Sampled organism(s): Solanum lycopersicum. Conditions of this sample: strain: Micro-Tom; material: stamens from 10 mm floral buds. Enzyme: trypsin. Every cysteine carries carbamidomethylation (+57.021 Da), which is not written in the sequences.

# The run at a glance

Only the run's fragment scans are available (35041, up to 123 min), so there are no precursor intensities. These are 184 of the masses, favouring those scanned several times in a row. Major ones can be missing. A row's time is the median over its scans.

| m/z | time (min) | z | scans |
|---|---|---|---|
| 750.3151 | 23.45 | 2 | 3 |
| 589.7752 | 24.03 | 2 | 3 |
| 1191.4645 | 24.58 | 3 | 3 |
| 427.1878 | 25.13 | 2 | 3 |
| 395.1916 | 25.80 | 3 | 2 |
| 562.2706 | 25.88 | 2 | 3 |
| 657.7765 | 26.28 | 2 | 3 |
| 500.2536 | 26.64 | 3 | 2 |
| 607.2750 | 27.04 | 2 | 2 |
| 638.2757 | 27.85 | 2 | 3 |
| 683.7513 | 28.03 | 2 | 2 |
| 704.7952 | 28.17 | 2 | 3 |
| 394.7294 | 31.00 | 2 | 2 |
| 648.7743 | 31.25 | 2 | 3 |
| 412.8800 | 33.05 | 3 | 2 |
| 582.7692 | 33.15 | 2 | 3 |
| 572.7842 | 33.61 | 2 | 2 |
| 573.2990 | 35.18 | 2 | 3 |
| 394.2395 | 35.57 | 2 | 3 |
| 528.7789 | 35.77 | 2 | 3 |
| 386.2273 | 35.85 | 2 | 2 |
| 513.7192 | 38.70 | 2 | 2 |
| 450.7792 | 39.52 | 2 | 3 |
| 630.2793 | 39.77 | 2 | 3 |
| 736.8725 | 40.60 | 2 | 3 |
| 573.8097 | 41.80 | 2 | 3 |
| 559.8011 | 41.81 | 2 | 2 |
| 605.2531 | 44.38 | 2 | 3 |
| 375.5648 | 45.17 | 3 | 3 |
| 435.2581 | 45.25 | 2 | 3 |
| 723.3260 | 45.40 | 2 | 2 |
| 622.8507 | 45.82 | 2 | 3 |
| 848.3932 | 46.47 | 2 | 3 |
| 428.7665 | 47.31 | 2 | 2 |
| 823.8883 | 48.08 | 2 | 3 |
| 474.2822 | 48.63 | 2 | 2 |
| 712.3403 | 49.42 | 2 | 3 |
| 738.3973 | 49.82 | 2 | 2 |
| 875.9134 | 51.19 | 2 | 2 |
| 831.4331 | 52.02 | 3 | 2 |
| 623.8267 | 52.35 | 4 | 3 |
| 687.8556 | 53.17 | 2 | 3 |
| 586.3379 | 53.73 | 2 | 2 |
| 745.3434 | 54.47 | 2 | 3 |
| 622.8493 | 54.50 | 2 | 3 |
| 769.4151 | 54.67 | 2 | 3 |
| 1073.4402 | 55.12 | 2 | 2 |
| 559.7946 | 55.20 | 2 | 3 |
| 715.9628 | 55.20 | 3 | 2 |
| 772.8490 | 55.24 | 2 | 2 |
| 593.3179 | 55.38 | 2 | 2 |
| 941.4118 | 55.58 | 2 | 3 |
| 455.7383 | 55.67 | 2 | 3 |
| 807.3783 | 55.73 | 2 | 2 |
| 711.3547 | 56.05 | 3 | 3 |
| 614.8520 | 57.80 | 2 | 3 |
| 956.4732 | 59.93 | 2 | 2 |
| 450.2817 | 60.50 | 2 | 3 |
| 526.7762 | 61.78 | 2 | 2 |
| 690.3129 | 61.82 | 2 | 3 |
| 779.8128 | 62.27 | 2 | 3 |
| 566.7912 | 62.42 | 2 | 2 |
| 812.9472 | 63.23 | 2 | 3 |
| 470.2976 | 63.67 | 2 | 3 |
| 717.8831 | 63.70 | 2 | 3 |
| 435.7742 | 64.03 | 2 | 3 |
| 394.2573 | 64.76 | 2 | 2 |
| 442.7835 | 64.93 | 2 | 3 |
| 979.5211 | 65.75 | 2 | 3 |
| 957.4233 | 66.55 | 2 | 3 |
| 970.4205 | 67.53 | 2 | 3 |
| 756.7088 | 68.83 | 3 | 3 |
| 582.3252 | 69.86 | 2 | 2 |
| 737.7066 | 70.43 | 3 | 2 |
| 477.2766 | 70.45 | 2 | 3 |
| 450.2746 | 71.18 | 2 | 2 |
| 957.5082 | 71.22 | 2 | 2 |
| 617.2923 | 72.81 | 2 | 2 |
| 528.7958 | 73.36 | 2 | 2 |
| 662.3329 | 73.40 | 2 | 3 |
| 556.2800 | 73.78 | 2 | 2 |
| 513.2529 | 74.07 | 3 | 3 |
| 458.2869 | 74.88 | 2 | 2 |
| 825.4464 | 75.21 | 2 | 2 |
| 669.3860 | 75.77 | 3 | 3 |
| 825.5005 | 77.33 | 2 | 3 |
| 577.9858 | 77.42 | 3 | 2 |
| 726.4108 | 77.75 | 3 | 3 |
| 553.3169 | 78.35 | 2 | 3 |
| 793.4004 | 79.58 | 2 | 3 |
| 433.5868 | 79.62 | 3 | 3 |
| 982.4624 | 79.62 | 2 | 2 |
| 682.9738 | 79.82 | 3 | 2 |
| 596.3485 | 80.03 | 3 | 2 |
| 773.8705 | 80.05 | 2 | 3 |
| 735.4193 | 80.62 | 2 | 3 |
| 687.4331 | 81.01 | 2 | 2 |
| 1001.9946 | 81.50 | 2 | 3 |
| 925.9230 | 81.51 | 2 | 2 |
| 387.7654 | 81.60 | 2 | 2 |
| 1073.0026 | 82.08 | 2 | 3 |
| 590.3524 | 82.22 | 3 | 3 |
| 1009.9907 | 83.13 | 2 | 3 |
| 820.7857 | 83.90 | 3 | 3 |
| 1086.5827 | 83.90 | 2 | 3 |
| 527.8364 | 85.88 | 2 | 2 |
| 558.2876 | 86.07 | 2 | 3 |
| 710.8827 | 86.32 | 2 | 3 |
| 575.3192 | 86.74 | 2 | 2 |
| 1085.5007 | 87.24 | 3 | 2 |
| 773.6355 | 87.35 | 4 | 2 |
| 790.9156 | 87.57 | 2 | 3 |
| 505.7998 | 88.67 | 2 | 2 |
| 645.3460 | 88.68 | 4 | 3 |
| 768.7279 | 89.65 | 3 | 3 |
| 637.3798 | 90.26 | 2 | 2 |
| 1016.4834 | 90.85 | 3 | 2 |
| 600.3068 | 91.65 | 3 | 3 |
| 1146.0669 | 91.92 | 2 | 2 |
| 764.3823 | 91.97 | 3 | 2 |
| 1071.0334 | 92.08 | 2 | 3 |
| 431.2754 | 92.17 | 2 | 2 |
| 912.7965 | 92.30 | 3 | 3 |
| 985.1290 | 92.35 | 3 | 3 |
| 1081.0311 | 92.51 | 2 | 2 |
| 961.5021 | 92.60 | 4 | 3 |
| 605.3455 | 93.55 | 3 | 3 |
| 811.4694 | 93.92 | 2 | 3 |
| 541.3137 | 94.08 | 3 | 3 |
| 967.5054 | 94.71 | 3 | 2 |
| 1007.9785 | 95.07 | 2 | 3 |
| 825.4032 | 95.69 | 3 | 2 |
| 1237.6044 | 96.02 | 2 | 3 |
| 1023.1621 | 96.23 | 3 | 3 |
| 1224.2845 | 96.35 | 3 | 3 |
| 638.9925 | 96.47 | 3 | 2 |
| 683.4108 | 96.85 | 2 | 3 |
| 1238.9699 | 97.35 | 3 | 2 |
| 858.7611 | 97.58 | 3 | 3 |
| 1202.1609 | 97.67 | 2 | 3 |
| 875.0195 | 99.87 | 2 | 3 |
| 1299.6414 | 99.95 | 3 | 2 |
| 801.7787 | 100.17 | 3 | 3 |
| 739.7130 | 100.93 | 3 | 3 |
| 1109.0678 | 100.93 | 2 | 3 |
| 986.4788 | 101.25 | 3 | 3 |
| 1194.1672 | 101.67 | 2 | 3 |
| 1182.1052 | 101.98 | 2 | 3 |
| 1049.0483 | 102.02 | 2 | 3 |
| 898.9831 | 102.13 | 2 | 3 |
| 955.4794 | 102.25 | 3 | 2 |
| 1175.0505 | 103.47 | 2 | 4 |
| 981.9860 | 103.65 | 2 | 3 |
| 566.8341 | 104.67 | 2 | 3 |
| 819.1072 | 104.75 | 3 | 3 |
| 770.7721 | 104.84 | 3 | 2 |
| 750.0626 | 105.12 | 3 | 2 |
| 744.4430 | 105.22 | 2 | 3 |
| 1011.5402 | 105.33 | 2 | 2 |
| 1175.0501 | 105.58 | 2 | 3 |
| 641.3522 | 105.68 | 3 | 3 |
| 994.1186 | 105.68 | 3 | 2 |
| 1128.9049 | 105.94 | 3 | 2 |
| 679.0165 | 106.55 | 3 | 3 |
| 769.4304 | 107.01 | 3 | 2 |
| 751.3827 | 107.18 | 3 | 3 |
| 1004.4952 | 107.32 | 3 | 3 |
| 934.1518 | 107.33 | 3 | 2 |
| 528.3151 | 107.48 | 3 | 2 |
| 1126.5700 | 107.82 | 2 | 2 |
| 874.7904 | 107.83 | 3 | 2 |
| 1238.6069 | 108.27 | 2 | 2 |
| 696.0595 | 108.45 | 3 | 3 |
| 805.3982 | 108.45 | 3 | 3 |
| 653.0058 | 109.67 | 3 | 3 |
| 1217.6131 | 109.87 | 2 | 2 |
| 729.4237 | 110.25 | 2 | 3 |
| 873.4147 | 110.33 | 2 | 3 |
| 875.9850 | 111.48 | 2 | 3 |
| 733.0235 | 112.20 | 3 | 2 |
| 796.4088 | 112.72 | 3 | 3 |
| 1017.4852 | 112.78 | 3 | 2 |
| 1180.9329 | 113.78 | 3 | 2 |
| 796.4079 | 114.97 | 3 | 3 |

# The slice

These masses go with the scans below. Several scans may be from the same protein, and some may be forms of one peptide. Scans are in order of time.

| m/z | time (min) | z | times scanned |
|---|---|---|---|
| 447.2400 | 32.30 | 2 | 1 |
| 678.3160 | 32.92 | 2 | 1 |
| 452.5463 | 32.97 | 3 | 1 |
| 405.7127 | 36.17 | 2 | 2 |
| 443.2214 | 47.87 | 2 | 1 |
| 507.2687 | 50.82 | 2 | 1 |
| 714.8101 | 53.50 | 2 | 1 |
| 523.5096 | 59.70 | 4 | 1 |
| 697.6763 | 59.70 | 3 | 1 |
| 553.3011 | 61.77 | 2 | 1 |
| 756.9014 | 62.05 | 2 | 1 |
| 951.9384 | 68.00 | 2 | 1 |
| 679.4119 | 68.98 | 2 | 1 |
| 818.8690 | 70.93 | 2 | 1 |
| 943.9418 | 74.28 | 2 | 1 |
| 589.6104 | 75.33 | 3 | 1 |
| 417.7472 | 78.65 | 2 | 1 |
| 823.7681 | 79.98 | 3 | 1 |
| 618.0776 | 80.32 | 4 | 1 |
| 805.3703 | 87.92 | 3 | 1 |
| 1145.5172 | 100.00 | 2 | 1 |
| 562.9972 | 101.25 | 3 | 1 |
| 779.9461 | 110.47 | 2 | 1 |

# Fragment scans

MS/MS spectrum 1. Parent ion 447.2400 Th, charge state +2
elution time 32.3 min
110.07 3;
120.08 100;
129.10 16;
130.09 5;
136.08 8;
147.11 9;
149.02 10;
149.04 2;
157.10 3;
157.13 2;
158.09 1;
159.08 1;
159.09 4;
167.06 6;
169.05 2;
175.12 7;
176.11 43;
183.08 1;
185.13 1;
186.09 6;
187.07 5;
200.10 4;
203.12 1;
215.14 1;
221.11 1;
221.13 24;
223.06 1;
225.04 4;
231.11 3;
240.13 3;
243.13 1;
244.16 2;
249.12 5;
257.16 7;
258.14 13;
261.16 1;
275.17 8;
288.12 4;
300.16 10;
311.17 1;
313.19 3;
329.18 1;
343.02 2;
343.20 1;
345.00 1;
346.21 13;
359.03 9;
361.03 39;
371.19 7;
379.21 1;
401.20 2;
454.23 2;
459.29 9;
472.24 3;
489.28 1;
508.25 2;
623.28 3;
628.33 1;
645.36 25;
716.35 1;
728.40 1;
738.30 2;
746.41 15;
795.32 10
ID: FTGELAQK, secure, 99%
From: phosphoethanolamine N-methyltransferase (Q9AXH3)
Peaks accounted for: 120.08 imm. F, 129.10 y1-H2O, 130.09 y1-NH3, 147.11 y1, 157.13 internal-LA-CO, 159.08 internal-TG, 185.13 internal-LA, 187.07 internal-GE, 200.10 internal-AQ, 215.14 internal-EL-CO, 221.13 a2, 231.11 b2-H2O, 243.13 internal-EL, 249.12 b2, 257.16 y2-H2O, 258.14 y2-NH3, 275.17 y2, 288.12 internal-TGE, 300.16 internal-GEL, 313.19 internal-LAQ, 329.18 y3-NH3, 346.21 y3, 371.19 internal-GELA, 401.20 internal-TGEL, 459.29 y4, 628.33 y6-NH3, 645.36 y6, 728.40 y7-H2O, 746.41 y7
Probably mixed in: VGDDEFGR (2+), giving 157.10 b2, 175.12 y1, 379.21 y3, 508.25 y4, 623.28 y5, 738.30 y6

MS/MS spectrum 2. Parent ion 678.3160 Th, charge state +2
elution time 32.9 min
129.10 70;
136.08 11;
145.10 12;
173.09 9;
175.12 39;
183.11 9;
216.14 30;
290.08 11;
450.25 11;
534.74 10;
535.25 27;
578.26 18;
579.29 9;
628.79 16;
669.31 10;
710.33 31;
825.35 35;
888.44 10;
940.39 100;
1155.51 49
ID: VTSKDDMEFQR, secure, 99%
From: phosphoethanolamine N-methyltransferase (Q9AXH3)
Peaks accounted for: 175.12 y1, 183.11 b2-H2O, 216.14 internal-SK, 450.25 y3, 534.74 y8^2, 578.26 y9^2, 579.29 y4, 628.79 y10^2, 669.31 parent-H2O^2, 710.33 y5, 825.35 y6, 940.39 y7, 1155.51 y9

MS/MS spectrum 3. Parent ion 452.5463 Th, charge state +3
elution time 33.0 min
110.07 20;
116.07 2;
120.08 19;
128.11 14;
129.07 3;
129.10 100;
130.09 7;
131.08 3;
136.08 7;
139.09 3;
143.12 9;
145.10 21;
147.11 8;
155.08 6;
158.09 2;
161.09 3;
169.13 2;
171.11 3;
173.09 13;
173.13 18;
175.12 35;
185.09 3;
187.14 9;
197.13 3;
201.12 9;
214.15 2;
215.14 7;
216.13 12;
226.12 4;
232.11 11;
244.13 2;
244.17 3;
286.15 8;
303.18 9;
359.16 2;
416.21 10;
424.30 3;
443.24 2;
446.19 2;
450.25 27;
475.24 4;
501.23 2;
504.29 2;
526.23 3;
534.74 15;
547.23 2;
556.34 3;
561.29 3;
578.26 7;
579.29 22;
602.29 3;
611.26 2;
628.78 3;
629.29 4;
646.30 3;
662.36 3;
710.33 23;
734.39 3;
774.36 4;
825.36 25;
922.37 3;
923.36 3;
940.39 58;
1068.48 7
The same neutral mass as scan 2, in a different charge state and at about the same time. The peaks in common include that scan's y3, y4, y5, y6, y7, y8^2, y9^2 and y10^2.
ID: VTSKDDMEFQR, secure, 99%
From: phosphoethanolamine N-methyltransferase (Q9AXH3)
Peaks accounted for: 120.08 imm. F, 158.09 y1-NH3, 173.13 a2, 175.12 y1, 201.12 b2, 216.13 internal-SK, 244.13 internal-KD, 286.15 y2-NH3, 303.18 y2, 359.16 internal-KDD, 446.19 internal-SKDD, 450.25 y3, 526.23 y8-NH3^2, 534.74 y8^2, 578.26 y9^2, 579.29 y4, 628.78 y10^2, 629.29 y10^2 13C, 646.30 b6, 710.33 y5, 825.36 y6, 922.37 y7-H2O, 923.36 y7-NH3, 940.39 y7, 1068.48 y8

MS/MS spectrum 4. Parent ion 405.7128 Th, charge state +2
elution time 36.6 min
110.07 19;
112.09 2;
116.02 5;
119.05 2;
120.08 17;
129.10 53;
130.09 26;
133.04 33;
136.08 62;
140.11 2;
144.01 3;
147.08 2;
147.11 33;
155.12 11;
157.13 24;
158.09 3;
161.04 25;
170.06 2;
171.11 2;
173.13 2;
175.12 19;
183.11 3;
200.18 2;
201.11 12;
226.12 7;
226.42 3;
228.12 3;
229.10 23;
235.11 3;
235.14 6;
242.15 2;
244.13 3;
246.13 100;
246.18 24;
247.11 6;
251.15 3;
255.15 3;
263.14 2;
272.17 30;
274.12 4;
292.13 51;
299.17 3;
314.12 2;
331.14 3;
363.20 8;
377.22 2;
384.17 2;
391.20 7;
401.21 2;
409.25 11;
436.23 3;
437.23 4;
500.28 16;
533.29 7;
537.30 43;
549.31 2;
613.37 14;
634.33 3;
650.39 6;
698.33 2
ID: CIGAYVK, secure, 99%
From: phosphoethanolamine N-methyltransferase (Q9AXH3)
Peaks accounted for: 129.10 y1-H2O, 130.09 y1-NH3, 133.04 a1, 136.08 imm. Y, 147.11 y1, 171.11 internal-IG, 235.11 internal-AY, 235.14 internal-YV-CO, 242.15 internal-IGA, 246.13 a2, 246.18 y2, 263.14 internal-YV, 274.12 b2, 292.13 internal-GAY, 331.14 b3, 384.17 b4-H2O, 391.20 internal-GAYV, 409.25 y3, 537.30 y5, 650.39 y6

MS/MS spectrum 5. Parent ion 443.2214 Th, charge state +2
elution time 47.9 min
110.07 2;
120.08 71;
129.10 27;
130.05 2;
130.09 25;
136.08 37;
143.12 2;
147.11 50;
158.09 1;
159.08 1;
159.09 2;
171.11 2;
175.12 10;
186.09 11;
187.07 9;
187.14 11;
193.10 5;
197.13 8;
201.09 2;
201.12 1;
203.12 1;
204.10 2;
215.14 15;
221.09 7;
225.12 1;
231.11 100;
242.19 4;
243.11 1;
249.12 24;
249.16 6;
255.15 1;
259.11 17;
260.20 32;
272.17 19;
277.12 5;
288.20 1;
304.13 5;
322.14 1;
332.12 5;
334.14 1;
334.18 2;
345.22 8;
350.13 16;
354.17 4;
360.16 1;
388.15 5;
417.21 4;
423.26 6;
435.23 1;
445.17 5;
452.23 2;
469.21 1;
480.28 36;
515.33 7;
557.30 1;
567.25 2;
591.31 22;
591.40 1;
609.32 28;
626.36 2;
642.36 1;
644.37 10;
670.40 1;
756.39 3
ID: EFEGYIK, secure, 99%
From: phosphoethanolamine N-methyltransferase (Q9AXH3)
Peaks accounted for: 120.08 imm. F, 129.10 y1-H2O, 130.09 y1-NH3, 136.08 imm. Y, 147.11 y1, 159.08 internal-EG-CO, 187.07 internal-EG, 193.10 internal-GY-CO, 221.09 internal-GY, 242.19 y2-H2O, 249.12 a2, 259.11 b2-H2O, 260.20 y2, 277.12 b2, 332.12 internal-EGY-H2O, 334.14 internal-FEG, 334.18 internal-GYI, 350.13 internal-EGY, 388.15 b3-H2O, 423.26 y3, 445.17 b4-H2O, 480.28 y4, 591.31 y5-H2O, 609.32 y5, 756.39 y6

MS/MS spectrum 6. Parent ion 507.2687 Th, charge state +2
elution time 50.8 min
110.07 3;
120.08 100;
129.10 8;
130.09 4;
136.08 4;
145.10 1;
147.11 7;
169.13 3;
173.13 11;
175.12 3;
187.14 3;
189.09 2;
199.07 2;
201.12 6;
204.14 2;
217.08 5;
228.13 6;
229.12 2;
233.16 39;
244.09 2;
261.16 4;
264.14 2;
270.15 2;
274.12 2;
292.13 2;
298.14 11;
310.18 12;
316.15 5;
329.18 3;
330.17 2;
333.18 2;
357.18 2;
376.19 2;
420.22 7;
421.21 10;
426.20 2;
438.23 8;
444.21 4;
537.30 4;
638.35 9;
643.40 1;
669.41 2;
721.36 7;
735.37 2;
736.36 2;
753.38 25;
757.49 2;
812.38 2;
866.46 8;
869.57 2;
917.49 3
ID: FLDTVQYK, secure, 99%
From: phosphoethanolamine N-methyltransferase (Q9AXH3)
Peaks accounted for: 120.08 imm. F, 129.10 y1-H2O, 130.09 y1-NH3, 136.08 imm. Y, 147.11 y1, 173.13 internal-TV-CO, 189.09 internal-DT-CO, 199.07 internal-DT-H2O, 201.12 internal-TV, 217.08 internal-DT, 228.13 internal-VQ, 229.12 internal-LD, 233.16 a2, 261.16 b2, 264.14 internal-QY-CO, 292.13 internal-QY, 298.14 internal-DTV-H2O, 310.18 y2, 316.15 internal-DTV, 329.18 internal-TVQ, 330.17 internal-LDT, 376.19 b3, 420.22 y3-H2O, 421.21 y3-NH3, 438.23 y3, 444.21 internal-DTVQ, 537.30 y4, 638.35 y5, 735.37 y6-H2O, 753.38 y6, 866.46 y7

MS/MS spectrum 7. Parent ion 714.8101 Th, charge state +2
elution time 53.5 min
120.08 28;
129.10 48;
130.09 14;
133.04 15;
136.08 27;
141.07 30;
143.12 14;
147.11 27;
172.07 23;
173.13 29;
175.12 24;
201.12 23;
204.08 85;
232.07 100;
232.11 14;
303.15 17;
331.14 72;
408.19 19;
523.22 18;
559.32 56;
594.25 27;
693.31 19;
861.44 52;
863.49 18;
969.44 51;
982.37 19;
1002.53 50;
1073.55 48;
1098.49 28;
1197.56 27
ID: CAVEFEVADCTK, secure, 99%
From: phosphoethanolamine N-methyltransferase (Q9AXH3)
Peaks accounted for: 120.08 imm. F, 129.10 y1-H2O, 130.09 y1-NH3, 133.04 a1, 147.11 y1, 204.08 a2, 232.07 b2, 303.15 a3, 331.14 b3, 408.19 y3, 523.22 y4, 594.25 y5, 693.31 y6, 969.44 y8

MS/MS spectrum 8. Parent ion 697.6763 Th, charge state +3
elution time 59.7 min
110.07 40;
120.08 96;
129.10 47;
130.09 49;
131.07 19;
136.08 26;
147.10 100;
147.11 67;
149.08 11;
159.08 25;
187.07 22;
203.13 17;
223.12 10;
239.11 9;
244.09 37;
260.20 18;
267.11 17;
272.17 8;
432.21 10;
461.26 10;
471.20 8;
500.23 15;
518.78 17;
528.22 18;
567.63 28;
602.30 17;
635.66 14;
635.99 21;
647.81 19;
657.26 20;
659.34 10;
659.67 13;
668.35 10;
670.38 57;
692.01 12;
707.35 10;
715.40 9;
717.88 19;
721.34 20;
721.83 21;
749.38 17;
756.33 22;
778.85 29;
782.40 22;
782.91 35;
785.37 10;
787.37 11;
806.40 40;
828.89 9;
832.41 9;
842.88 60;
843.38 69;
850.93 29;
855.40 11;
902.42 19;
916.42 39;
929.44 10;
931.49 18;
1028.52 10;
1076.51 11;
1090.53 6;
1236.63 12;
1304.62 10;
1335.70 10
ID: DAGFHEVVAEDRTEQFIK, secure, 99%
From: phosphoethanolamine N-methyltransferase (Q9AXH3)
Peaks accounted for: 110.07 imm. H, 120.08 imm. F, 129.10 y1-H2O, 130.09 y1-NH3, 147.11 y1, 159.08 a2, 187.07 b2, 239.11 internal-HE-CO, 244.09 b3, 260.20 y2, 267.11 internal-HE, 461.26 y7^2, 471.20 internal-GFHE, 500.23 a5, 518.78 y8^2, 528.22 b5, 635.66 y16^3, 635.99 y16^3 13C, 657.26 b6, 659.34 y11-H2O^2, 668.35 y11^2, 692.01 parent-NH3^3, 717.88 y12^2, 756.33 b7, 778.85 b14^2, 782.40 y13^2, 782.91 y13^2 13C, 842.88 b15^2, 843.38 b15^2 13C, 850.93 y14^2, 855.40 b8, 916.42 b16^2, 1236.63 y10, 1335.70 y11

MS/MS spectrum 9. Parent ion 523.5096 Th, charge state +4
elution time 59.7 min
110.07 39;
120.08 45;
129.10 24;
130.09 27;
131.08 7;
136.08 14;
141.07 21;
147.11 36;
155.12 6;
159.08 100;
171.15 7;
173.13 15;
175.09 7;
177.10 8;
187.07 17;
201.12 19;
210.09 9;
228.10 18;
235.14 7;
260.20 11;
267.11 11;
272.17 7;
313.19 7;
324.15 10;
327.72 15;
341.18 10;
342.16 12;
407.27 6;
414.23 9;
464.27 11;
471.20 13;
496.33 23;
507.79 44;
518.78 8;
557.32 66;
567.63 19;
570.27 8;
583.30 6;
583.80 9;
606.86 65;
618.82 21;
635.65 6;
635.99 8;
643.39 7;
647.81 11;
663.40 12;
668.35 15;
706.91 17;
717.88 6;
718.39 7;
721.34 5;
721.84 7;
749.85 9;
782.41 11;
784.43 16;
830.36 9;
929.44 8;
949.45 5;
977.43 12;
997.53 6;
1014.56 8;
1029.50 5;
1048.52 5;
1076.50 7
Same neutral mass as scan 8, in a different charge state and at about the same time. Recurring here: scan 8's b2, y1, y2, y8^2, y11^2, y12^2, y13^2 and y16^3.
ID: DAGFHEVVAEDRTEQFIK, secure, 99%
From: phosphoethanolamine N-methyltransferase (Q9AXH3)
Peaks accounted for: 110.07 imm. H, 120.08 imm. F, 129.10 y1-H2O, 130.09 y1-NH3, 147.11 y1, 159.08 a2, 187.07 b2, 260.20 y2, 342.16 internal-GFH, 407.27 y3, 471.20 internal-GFHE, 518.78 y8^2, 567.63 y14^3, 583.30 y9^2, 618.82 y10^2, 635.65 y16^3, 635.99 y16^3 13C, 668.35 y11^2, 717.88 y12^2, 718.39 y12^2 13C, 782.41 y13^2

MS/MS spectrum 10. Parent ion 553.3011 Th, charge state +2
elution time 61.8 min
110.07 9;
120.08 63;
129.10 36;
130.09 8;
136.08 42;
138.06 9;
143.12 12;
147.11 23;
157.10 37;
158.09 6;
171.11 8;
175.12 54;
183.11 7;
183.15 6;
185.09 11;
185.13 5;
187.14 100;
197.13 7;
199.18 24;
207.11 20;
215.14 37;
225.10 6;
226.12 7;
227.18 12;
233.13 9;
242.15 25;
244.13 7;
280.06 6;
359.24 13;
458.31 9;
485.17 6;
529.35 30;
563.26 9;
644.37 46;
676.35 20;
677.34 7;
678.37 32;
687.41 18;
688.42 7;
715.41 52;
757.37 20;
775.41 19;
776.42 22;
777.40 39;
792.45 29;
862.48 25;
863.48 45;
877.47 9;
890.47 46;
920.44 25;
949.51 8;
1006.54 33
ID: VGSFADAVAIR, secure, 99%
From: Threonine dehydratase (A0A3Q7IMS6)
Peaks accounted for: 120.08 imm. F, 129.10 a2, 157.10 b2, 158.09 y1-NH3, 175.12 y1, 226.12 b3-H2O, 242.15 internal-AVA, 244.13 b3, 359.24 y3, 458.31 y4, 529.35 y5, 644.37 y6, 715.41 y7, 862.48 y8, 949.51 y9, 1006.54 y10

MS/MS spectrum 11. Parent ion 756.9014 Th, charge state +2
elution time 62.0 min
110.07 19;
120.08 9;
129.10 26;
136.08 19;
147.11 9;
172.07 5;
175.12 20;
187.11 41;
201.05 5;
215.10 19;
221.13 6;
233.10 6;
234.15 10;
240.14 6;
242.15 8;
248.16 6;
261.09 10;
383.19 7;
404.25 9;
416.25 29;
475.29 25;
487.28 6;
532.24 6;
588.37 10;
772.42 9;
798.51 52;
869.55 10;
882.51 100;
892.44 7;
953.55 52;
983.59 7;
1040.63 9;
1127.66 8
ID: DVGNSGNAPIIAGLSK, secure, 99%
From: UDP-glycosyltransferases domain-containing protein (A0A3Q7GG74)
Peaks accounted for: 129.10 y1-H2O, 147.11 y1, 187.11 a2, 215.10 b2, 234.15 y2, 242.15 internal-IAG, 404.25 y4, 475.29 y5, 588.37 y6, 798.51 y8, 869.55 y9, 983.59 y10

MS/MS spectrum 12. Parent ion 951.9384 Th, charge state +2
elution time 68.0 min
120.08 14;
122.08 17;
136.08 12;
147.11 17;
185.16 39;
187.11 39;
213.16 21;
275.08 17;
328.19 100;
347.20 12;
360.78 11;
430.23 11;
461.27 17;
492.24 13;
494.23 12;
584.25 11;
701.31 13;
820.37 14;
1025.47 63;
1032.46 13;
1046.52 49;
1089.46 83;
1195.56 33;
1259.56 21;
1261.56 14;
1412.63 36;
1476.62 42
ID: VLDVGCGIGGGNFYM(ox)AEK, secure, 99%
From: phosphoethanolamine N-methyltransferase (Q9AXH3)
Peaks accounted for: 120.08 imm. F, 136.08 imm. Y, 147.11 y1, 185.16 a2, 213.16 b2, 275.08 internal-GCG, 328.19 b3, 347.20 y3, 430.23 y4-CH4SO, 494.23 y4, 1025.47 y10-CH4SO, 1032.46 y9, 1089.46 y10, 1259.56 y12, 1412.63 y14-CH4SO, 1476.62 y14

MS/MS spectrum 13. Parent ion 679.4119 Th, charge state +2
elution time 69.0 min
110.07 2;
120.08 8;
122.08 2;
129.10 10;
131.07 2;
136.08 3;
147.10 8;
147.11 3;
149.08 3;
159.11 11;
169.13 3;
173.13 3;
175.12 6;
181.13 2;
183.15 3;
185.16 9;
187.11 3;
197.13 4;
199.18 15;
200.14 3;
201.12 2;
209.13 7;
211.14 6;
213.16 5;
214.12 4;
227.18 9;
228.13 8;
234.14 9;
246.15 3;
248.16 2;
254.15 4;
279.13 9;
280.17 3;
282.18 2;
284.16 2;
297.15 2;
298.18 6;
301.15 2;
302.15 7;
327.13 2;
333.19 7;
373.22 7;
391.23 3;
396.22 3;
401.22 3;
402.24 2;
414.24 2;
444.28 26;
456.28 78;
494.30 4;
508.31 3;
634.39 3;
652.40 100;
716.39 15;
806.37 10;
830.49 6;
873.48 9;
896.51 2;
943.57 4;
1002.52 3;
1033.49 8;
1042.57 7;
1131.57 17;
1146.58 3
ID: no reliable match

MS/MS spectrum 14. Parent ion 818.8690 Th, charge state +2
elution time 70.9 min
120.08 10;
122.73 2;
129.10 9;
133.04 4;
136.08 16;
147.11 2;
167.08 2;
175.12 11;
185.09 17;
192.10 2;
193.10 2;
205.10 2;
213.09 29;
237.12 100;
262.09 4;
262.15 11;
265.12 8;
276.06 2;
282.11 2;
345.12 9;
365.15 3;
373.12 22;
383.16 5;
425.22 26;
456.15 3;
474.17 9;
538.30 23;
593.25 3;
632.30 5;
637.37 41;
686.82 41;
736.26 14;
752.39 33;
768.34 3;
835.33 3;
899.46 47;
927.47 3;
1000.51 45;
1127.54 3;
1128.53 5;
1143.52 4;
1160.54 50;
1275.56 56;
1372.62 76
ID: TYPDCTFDVIYSR, secure, 99%
From: phosphoethanolamine N-methyltransferase (Q9AXH3)
Peaks accounted for: 120.08 imm. F, 133.04 imm. C(cam), 136.08 imm. Y, 175.12 y1, 185.09 internal-PD-CO, 213.09 internal-PD, 237.12 a2, 262.09 internal-CT, 262.15 y2, 265.12 b2, 276.06 internal-DC, 373.12 internal-PDC, 425.22 y3, 474.17 internal-PDCT, 538.30 y4, 637.37 y5, 686.82 y11^2, 736.26 internal-PDCTFD, 752.39 y6, 899.46 y7, 1000.51 y8, 1143.52 y9-NH3, 1160.54 y9, 1275.56 y10, 1372.62 y11

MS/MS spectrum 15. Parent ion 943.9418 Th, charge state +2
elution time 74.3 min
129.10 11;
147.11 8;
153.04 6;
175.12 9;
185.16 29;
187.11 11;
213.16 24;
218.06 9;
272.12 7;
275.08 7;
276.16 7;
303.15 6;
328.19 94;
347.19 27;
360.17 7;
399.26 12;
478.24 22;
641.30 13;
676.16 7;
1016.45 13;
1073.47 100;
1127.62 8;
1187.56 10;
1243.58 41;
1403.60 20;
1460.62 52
Against scan 12, this peptide measures about 15.99 Da lighter. Shared peaks include that scan's b2, b3, y1 and y3. Shifted by that mass: that scan's y4 to 478.24, y9 to 1016.45, y10 to 1073.47, y12 to 1243.58, y14 to 1460.62.
ID: VLDVGCGIGGGNFYMAEK, secure, 99%
From: phosphoethanolamine N-methyltransferase (Q9AXH3)
Peaks accounted for: 129.10 y1-H2O, 147.11 y1, 185.16 a2, 213.16 b2, 218.06 internal-GC, 272.12 internal-DVG, 275.08 internal-GCG, 276.16 y2, 328.19 b3, 347.19 y3, 478.24 y4, 641.30 y5, 1016.45 y9, 1073.47 y10, 1243.58 y12, 1403.60 y13, 1460.62 y14

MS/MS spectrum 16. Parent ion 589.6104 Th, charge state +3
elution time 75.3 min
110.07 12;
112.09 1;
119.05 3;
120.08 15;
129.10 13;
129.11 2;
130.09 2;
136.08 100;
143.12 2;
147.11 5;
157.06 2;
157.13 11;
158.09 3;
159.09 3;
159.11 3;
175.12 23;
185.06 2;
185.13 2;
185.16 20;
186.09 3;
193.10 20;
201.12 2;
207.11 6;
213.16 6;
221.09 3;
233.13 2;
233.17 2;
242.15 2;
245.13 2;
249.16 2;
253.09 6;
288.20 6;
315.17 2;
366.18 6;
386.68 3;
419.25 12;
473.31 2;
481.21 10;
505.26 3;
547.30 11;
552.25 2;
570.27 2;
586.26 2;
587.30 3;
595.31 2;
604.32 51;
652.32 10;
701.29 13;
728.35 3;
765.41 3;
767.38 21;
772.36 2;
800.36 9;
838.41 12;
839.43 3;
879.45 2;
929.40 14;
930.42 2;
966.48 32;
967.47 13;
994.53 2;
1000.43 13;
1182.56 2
ID: GYDLHDVEAYGQMLR, secure, 99%
From: phosphoethanolamine N-methyltransferase (Q9AXH3)
Peaks accounted for: 110.07 imm. H, 112.09 imm. R-NH3, 136.08 imm. Y, 158.09 y1-NH3, 175.12 y1, 186.09 internal-GQ, 193.10 a2, 221.09 b2, 245.13 internal-ML, 253.09 internal-HD, 288.20 y2, 366.18 internal-DLH, 419.25 y3, 481.21 internal-DLHD, 547.30 y4, 586.26 b5, 587.30 y5-NH3, 604.32 y5, 701.29 b6, 767.38 y6, 772.36 a7, 800.36 b7, 838.41 y7, 929.40 b8, 967.47 y8, 1000.43 b9

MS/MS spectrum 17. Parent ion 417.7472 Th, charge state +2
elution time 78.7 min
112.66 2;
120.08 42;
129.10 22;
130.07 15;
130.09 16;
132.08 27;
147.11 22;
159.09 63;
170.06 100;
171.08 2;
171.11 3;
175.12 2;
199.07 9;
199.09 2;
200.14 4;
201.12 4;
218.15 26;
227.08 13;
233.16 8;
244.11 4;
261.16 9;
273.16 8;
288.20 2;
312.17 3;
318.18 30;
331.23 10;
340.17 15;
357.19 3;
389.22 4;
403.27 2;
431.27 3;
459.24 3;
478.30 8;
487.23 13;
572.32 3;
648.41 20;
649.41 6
ID: WGLFIAK, secure, 99%
From: phosphoethanolamine N-methyltransferase (Q9AXH3)
Peaks accounted for: 120.08 imm. F, 129.10 y1-H2O, 130.09 y1-NH3, 147.11 y1, 159.09 imm. W, 171.11 internal-GL, 200.14 y2-H2O, 201.12 y2-NH3, 218.15 y2, 233.16 internal-LF-CO, 244.11 b2, 261.16 internal-LF, 318.18 internal-GLF, 331.23 y3, 357.19 b3, 431.27 internal-GLFI, 478.30 y4, 648.41 y6

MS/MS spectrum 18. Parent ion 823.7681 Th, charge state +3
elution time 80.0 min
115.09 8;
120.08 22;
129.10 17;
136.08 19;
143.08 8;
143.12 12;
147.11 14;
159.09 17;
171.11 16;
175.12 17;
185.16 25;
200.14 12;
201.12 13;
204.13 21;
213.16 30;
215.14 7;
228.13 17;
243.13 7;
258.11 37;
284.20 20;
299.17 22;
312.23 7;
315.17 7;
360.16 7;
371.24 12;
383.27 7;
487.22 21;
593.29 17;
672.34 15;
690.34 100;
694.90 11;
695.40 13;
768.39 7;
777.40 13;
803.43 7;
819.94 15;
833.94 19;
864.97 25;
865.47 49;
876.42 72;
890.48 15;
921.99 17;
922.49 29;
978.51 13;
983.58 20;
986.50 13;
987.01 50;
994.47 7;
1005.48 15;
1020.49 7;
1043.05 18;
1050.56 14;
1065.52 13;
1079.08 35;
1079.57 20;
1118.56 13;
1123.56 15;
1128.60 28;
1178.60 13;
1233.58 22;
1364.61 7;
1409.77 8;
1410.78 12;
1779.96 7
ID: AADLDKEERPEVLSLLPPYEGK, probable, 90%
From: phosphoethanolamine N-methyltransferase (Q9AXH3)
Peaks accounted for: 115.09 a2, 129.10 y1-H2O, 136.08 imm. Y, 143.08 b2, 147.11 y1, 204.13 y2, 258.11 b3, 315.17 y3-H2O, 487.22 internal-PPYE, 593.29 y5, 672.34 y6-H2O, 690.34 y6, 768.39 b14-H2O^2, 777.40 b14^2, 803.43 y7, 833.94 b15^2, 890.48 b16^2, 1779.96 b16
Probably mixed in: AVLMDLEPGTMDSIR (2+), giving 171.11 b2, 175.12 y1, 284.20 b3, 876.42 y8, 1118.56 y10, 1233.58 y11

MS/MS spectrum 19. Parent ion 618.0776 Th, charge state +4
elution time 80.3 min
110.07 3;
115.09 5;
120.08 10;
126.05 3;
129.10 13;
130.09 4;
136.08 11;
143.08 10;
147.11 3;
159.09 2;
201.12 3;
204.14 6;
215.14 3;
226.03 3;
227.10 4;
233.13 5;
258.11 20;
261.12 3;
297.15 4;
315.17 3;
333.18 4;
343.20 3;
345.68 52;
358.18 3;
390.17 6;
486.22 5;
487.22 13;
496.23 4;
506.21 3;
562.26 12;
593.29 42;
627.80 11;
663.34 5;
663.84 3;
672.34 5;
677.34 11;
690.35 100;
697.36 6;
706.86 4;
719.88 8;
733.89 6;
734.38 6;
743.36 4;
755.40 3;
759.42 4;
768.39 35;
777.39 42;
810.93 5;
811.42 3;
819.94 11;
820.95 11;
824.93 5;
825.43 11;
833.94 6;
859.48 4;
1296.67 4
Same neutral mass as scan 18, in a different charge state and at about the same time. Recurring here: scan 18's b2, b3, b14^2, b15^2, y1, y2, y5 and y6.
ID: AADLDKEERPEVLSLLPPYEGK, secure, 99%
From: phosphoethanolamine N-methyltransferase (Q9AXH3)
Peaks accounted for: 115.09 a2, 129.10 y1-H2O, 130.09 y1-NH3, 136.08 imm. Y, 143.08 b2, 147.11 y1, 201.12 internal-LS, 204.14 y2, 227.10 internal-PE, 233.13 internal-PY-CO, 258.11 b3, 261.12 internal-PY, 297.15 y5^2, 315.17 y3-H2O, 333.18 y3, 345.68 y6^2, 358.18 internal-PPY, 390.17 internal-PYE, 486.22 b5, 487.22 internal-PPYE, 593.29 y5, 627.80 b11^2, 672.34 y6-H2O, 677.34 b12^2, 690.35 y6, 733.89 b13^2, 743.36 b7, 768.39 b14-H2O^2, 777.39 b14^2, 824.93 b15-H2O^2, 825.43 b15-NH3^2, 833.94 b15^2

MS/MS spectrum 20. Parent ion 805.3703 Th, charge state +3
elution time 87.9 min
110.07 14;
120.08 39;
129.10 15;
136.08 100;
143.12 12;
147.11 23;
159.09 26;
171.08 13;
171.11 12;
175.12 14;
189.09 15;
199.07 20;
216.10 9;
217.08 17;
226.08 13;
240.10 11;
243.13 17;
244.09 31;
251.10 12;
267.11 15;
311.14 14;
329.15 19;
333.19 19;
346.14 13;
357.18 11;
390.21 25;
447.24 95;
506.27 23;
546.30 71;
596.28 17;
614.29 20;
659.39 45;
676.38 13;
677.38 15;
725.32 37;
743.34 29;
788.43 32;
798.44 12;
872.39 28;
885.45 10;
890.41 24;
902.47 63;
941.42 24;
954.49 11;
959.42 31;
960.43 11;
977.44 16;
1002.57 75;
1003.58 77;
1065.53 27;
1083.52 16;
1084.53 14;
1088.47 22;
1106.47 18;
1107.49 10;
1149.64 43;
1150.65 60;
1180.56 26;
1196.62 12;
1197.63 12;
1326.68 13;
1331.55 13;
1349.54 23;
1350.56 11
ID: ESFIHEFSEQDYNEIVGGWK, secure, 99%
From: phosphoethanolamine N-methyltransferase (Q9AXH3)
Peaks accounted for: 110.07 imm. H, 120.08 imm. F, 129.10 y1-H2O, 136.08 imm. Y, 147.11 y1, 159.09 imm. W, 189.09 a2, 199.07 b2-H2O, 216.10 internal-QD-CO, 217.08 b2, 243.13 internal-EI, 244.09 internal-QD, 267.11 internal-HE, 333.19 y2, 346.14 b3-H2O, 357.18 internal-NEI, 390.21 y3, 447.24 y4, 546.30 y5, 596.28 b5-H2O, 614.29 b5, 659.39 y6, 725.32 b6-H2O, 743.34 b6, 788.43 y7, 872.39 b7-H2O, 885.45 y8-NH3, 890.41 b7, 902.47 y8, 959.42 b8-H2O, 960.43 y16-H2O^2, 977.44 b8, 1065.53 y9, 1088.47 b9-H2O, 1106.47 b9, 1180.56 y10, 1331.55 b11-H2O

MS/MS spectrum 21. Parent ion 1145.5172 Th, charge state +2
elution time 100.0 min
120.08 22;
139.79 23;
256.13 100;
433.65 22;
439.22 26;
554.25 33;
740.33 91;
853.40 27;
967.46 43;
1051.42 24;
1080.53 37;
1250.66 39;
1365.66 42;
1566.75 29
ID: SSVFGSCAEDGLLNIWDYEK, probable, 90%
From: Histone-binding protein RBBP4-like N-terminal domain-containing protein (LOC101243728, A0A3Q7HBA0)
Peaks accounted for: 120.08 imm. F, 256.13 b3-H2O, 439.22 y3, 554.25 y4, 740.33 y5, 853.40 y6, 967.46 y7, 1080.53 y8, 1250.66 y10, 1365.66 y11

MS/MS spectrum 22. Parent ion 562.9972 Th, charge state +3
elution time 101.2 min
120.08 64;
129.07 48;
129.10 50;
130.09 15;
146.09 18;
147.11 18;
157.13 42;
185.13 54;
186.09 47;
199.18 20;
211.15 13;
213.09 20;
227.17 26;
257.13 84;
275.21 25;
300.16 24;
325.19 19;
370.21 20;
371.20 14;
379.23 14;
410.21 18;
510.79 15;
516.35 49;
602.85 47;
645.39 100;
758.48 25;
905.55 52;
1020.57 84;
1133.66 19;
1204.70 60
ID: AGQLIALDFIEGAIKK, secure, 99%
From: phosphoethanolamine N-methyltransferase (Q9AXH3)
Peaks accounted for: 120.08 imm. F, 129.07 b2, 129.10 y1-H2O, 130.09 y1-NH3, 147.11 y1, 157.13 internal-IA-CO, 185.13 internal-IA, 186.09 internal-GQ, 199.18 internal-LI-CO, 227.17 internal-LI, 257.13 b3, 275.21 y2, 300.16 internal-ALD, 370.21 b4, 371.20 internal-IEGA, 510.79 y9^2, 516.35 y5, 602.85 y11^2, 645.39 y6, 758.48 y7, 905.55 y8, 1020.57 y9, 1133.66 y10, 1204.70 y11

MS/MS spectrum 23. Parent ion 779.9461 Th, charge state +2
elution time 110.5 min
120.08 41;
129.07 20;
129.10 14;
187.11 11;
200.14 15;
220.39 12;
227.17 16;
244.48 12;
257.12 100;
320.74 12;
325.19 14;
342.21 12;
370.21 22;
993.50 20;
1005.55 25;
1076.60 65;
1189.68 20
Relative to scan 22, the neutral mass is about 128.09 Da lighter. Shared peaks include scan 22's b2, b3 and b4. Moved by the same mass: scan 22's y10 to 1005.55 (y9 here), y11 to 1076.60 (y10 here).
ID: AGQLIALDFIEGAIK, probable, 90%
From: phosphoethanolamine N-methyltransferase (Q9AXH3)
Peaks accounted for: 120.08 imm. F, 129.07 b2, 129.10 y1-H2O, 227.17 internal-LI, 257.12 b3, 342.21 a4, 370.21 b4, 1005.55 y9, 1076.60 y10, 1189.68 y11

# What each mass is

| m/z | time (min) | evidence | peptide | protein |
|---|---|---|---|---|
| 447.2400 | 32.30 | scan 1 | FTGELAQK | phosphoethanolamine N-methyltransferase (Q9AXH3) |
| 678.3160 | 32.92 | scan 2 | VTSKDDMEFQR | phosphoethanolamine N-methyltransferase (Q9AXH3) |
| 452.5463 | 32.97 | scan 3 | VTSKDDMEFQR | phosphoethanolamine N-methyltransferase (Q9AXH3) |
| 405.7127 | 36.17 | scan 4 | CIGAYVK | phosphoethanolamine N-methyltransferase (Q9AXH3) |
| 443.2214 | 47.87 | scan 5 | EFEGYIK | phosphoethanolamine N-methyltransferase (Q9AXH3) |
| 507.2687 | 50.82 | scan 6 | FLDTVQYK | phosphoethanolamine N-methyltransferase (Q9AXH3) |
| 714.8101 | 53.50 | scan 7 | CAVEFEVADCTK | phosphoethanolamine N-methyltransferase (Q9AXH3) |
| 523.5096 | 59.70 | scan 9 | DAGFHEVVAEDRTEQFIK | phosphoethanolamine N-methyltransferase (Q9AXH3) |
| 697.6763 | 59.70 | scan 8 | DAGFHEVVAEDRTEQFIK | phosphoethanolamine N-methyltransferase (Q9AXH3) |
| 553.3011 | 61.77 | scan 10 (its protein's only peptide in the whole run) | VGSFADAVAIR | Threonine dehydratase (A0A3Q7IMS6) (rests on one peptide) |
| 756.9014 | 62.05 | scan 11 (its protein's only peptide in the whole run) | DVGNSGNAPIIAGLSK | UDP-glycosyltransferases domain-containing protein (A0A3Q7GG74) (rests on one peptide) |
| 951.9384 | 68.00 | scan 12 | VLDVGCGIGGGNFYM(ox)AEK | phosphoethanolamine N-methyltransferase (Q9AXH3) |
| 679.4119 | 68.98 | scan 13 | unknown | - |
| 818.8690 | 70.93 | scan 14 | TYPDCTFDVIYSR | phosphoethanolamine N-methyltransferase (Q9AXH3) |
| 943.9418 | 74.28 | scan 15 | VLDVGCGIGGGNFYMAEK | phosphoethanolamine N-methyltransferase (Q9AXH3) |
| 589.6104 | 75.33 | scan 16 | GYDLHDVEAYGQMLR | phosphoethanolamine N-methyltransferase (Q9AXH3) |
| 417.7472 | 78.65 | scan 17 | WGLFIAK | phosphoethanolamine N-methyltransferase (Q9AXH3) |
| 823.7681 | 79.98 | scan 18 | AADLDKEERPEVLSLLPPYEGK | phosphoethanolamine N-methyltransferase (Q9AXH3) |
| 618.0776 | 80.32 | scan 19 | AADLDKEERPEVLSLLPPYEGK | phosphoethanolamine N-methyltransferase (Q9AXH3) |
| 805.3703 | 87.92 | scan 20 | ESFIHEFSEQDYNEIVGGWK | phosphoethanolamine N-methyltransferase (Q9AXH3) |
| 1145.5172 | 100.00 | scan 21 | SSVFGSCAEDGLLNIWDYEK | Histone-binding protein RBBP4-like N-terminal domain-containing protein (A0A3Q7HBA0) |
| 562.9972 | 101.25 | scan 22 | AGQLIALDFIEGAIKK | phosphoethanolamine N-methyltransferase (Q9AXH3) |
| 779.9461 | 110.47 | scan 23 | AGQLIALDFIEGAIK | phosphoethanolamine N-methyltransferase (Q9AXH3) |

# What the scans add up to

- Scans 1, 2, 3, 4, 5, 6, 7, 8, 9, 12, 14, 15, 16, 17, 18, 19, 20, 22 and 23: 15 peptides of phosphoethanolamine N-methyltransferase (Q9AXH3). These scans cover residues 34-55, 67-90, 208-214, 229-247, 286-303, 330-341, 343-355, 396-402, 405-437, 451-470 and 483-489 of its 491 residues.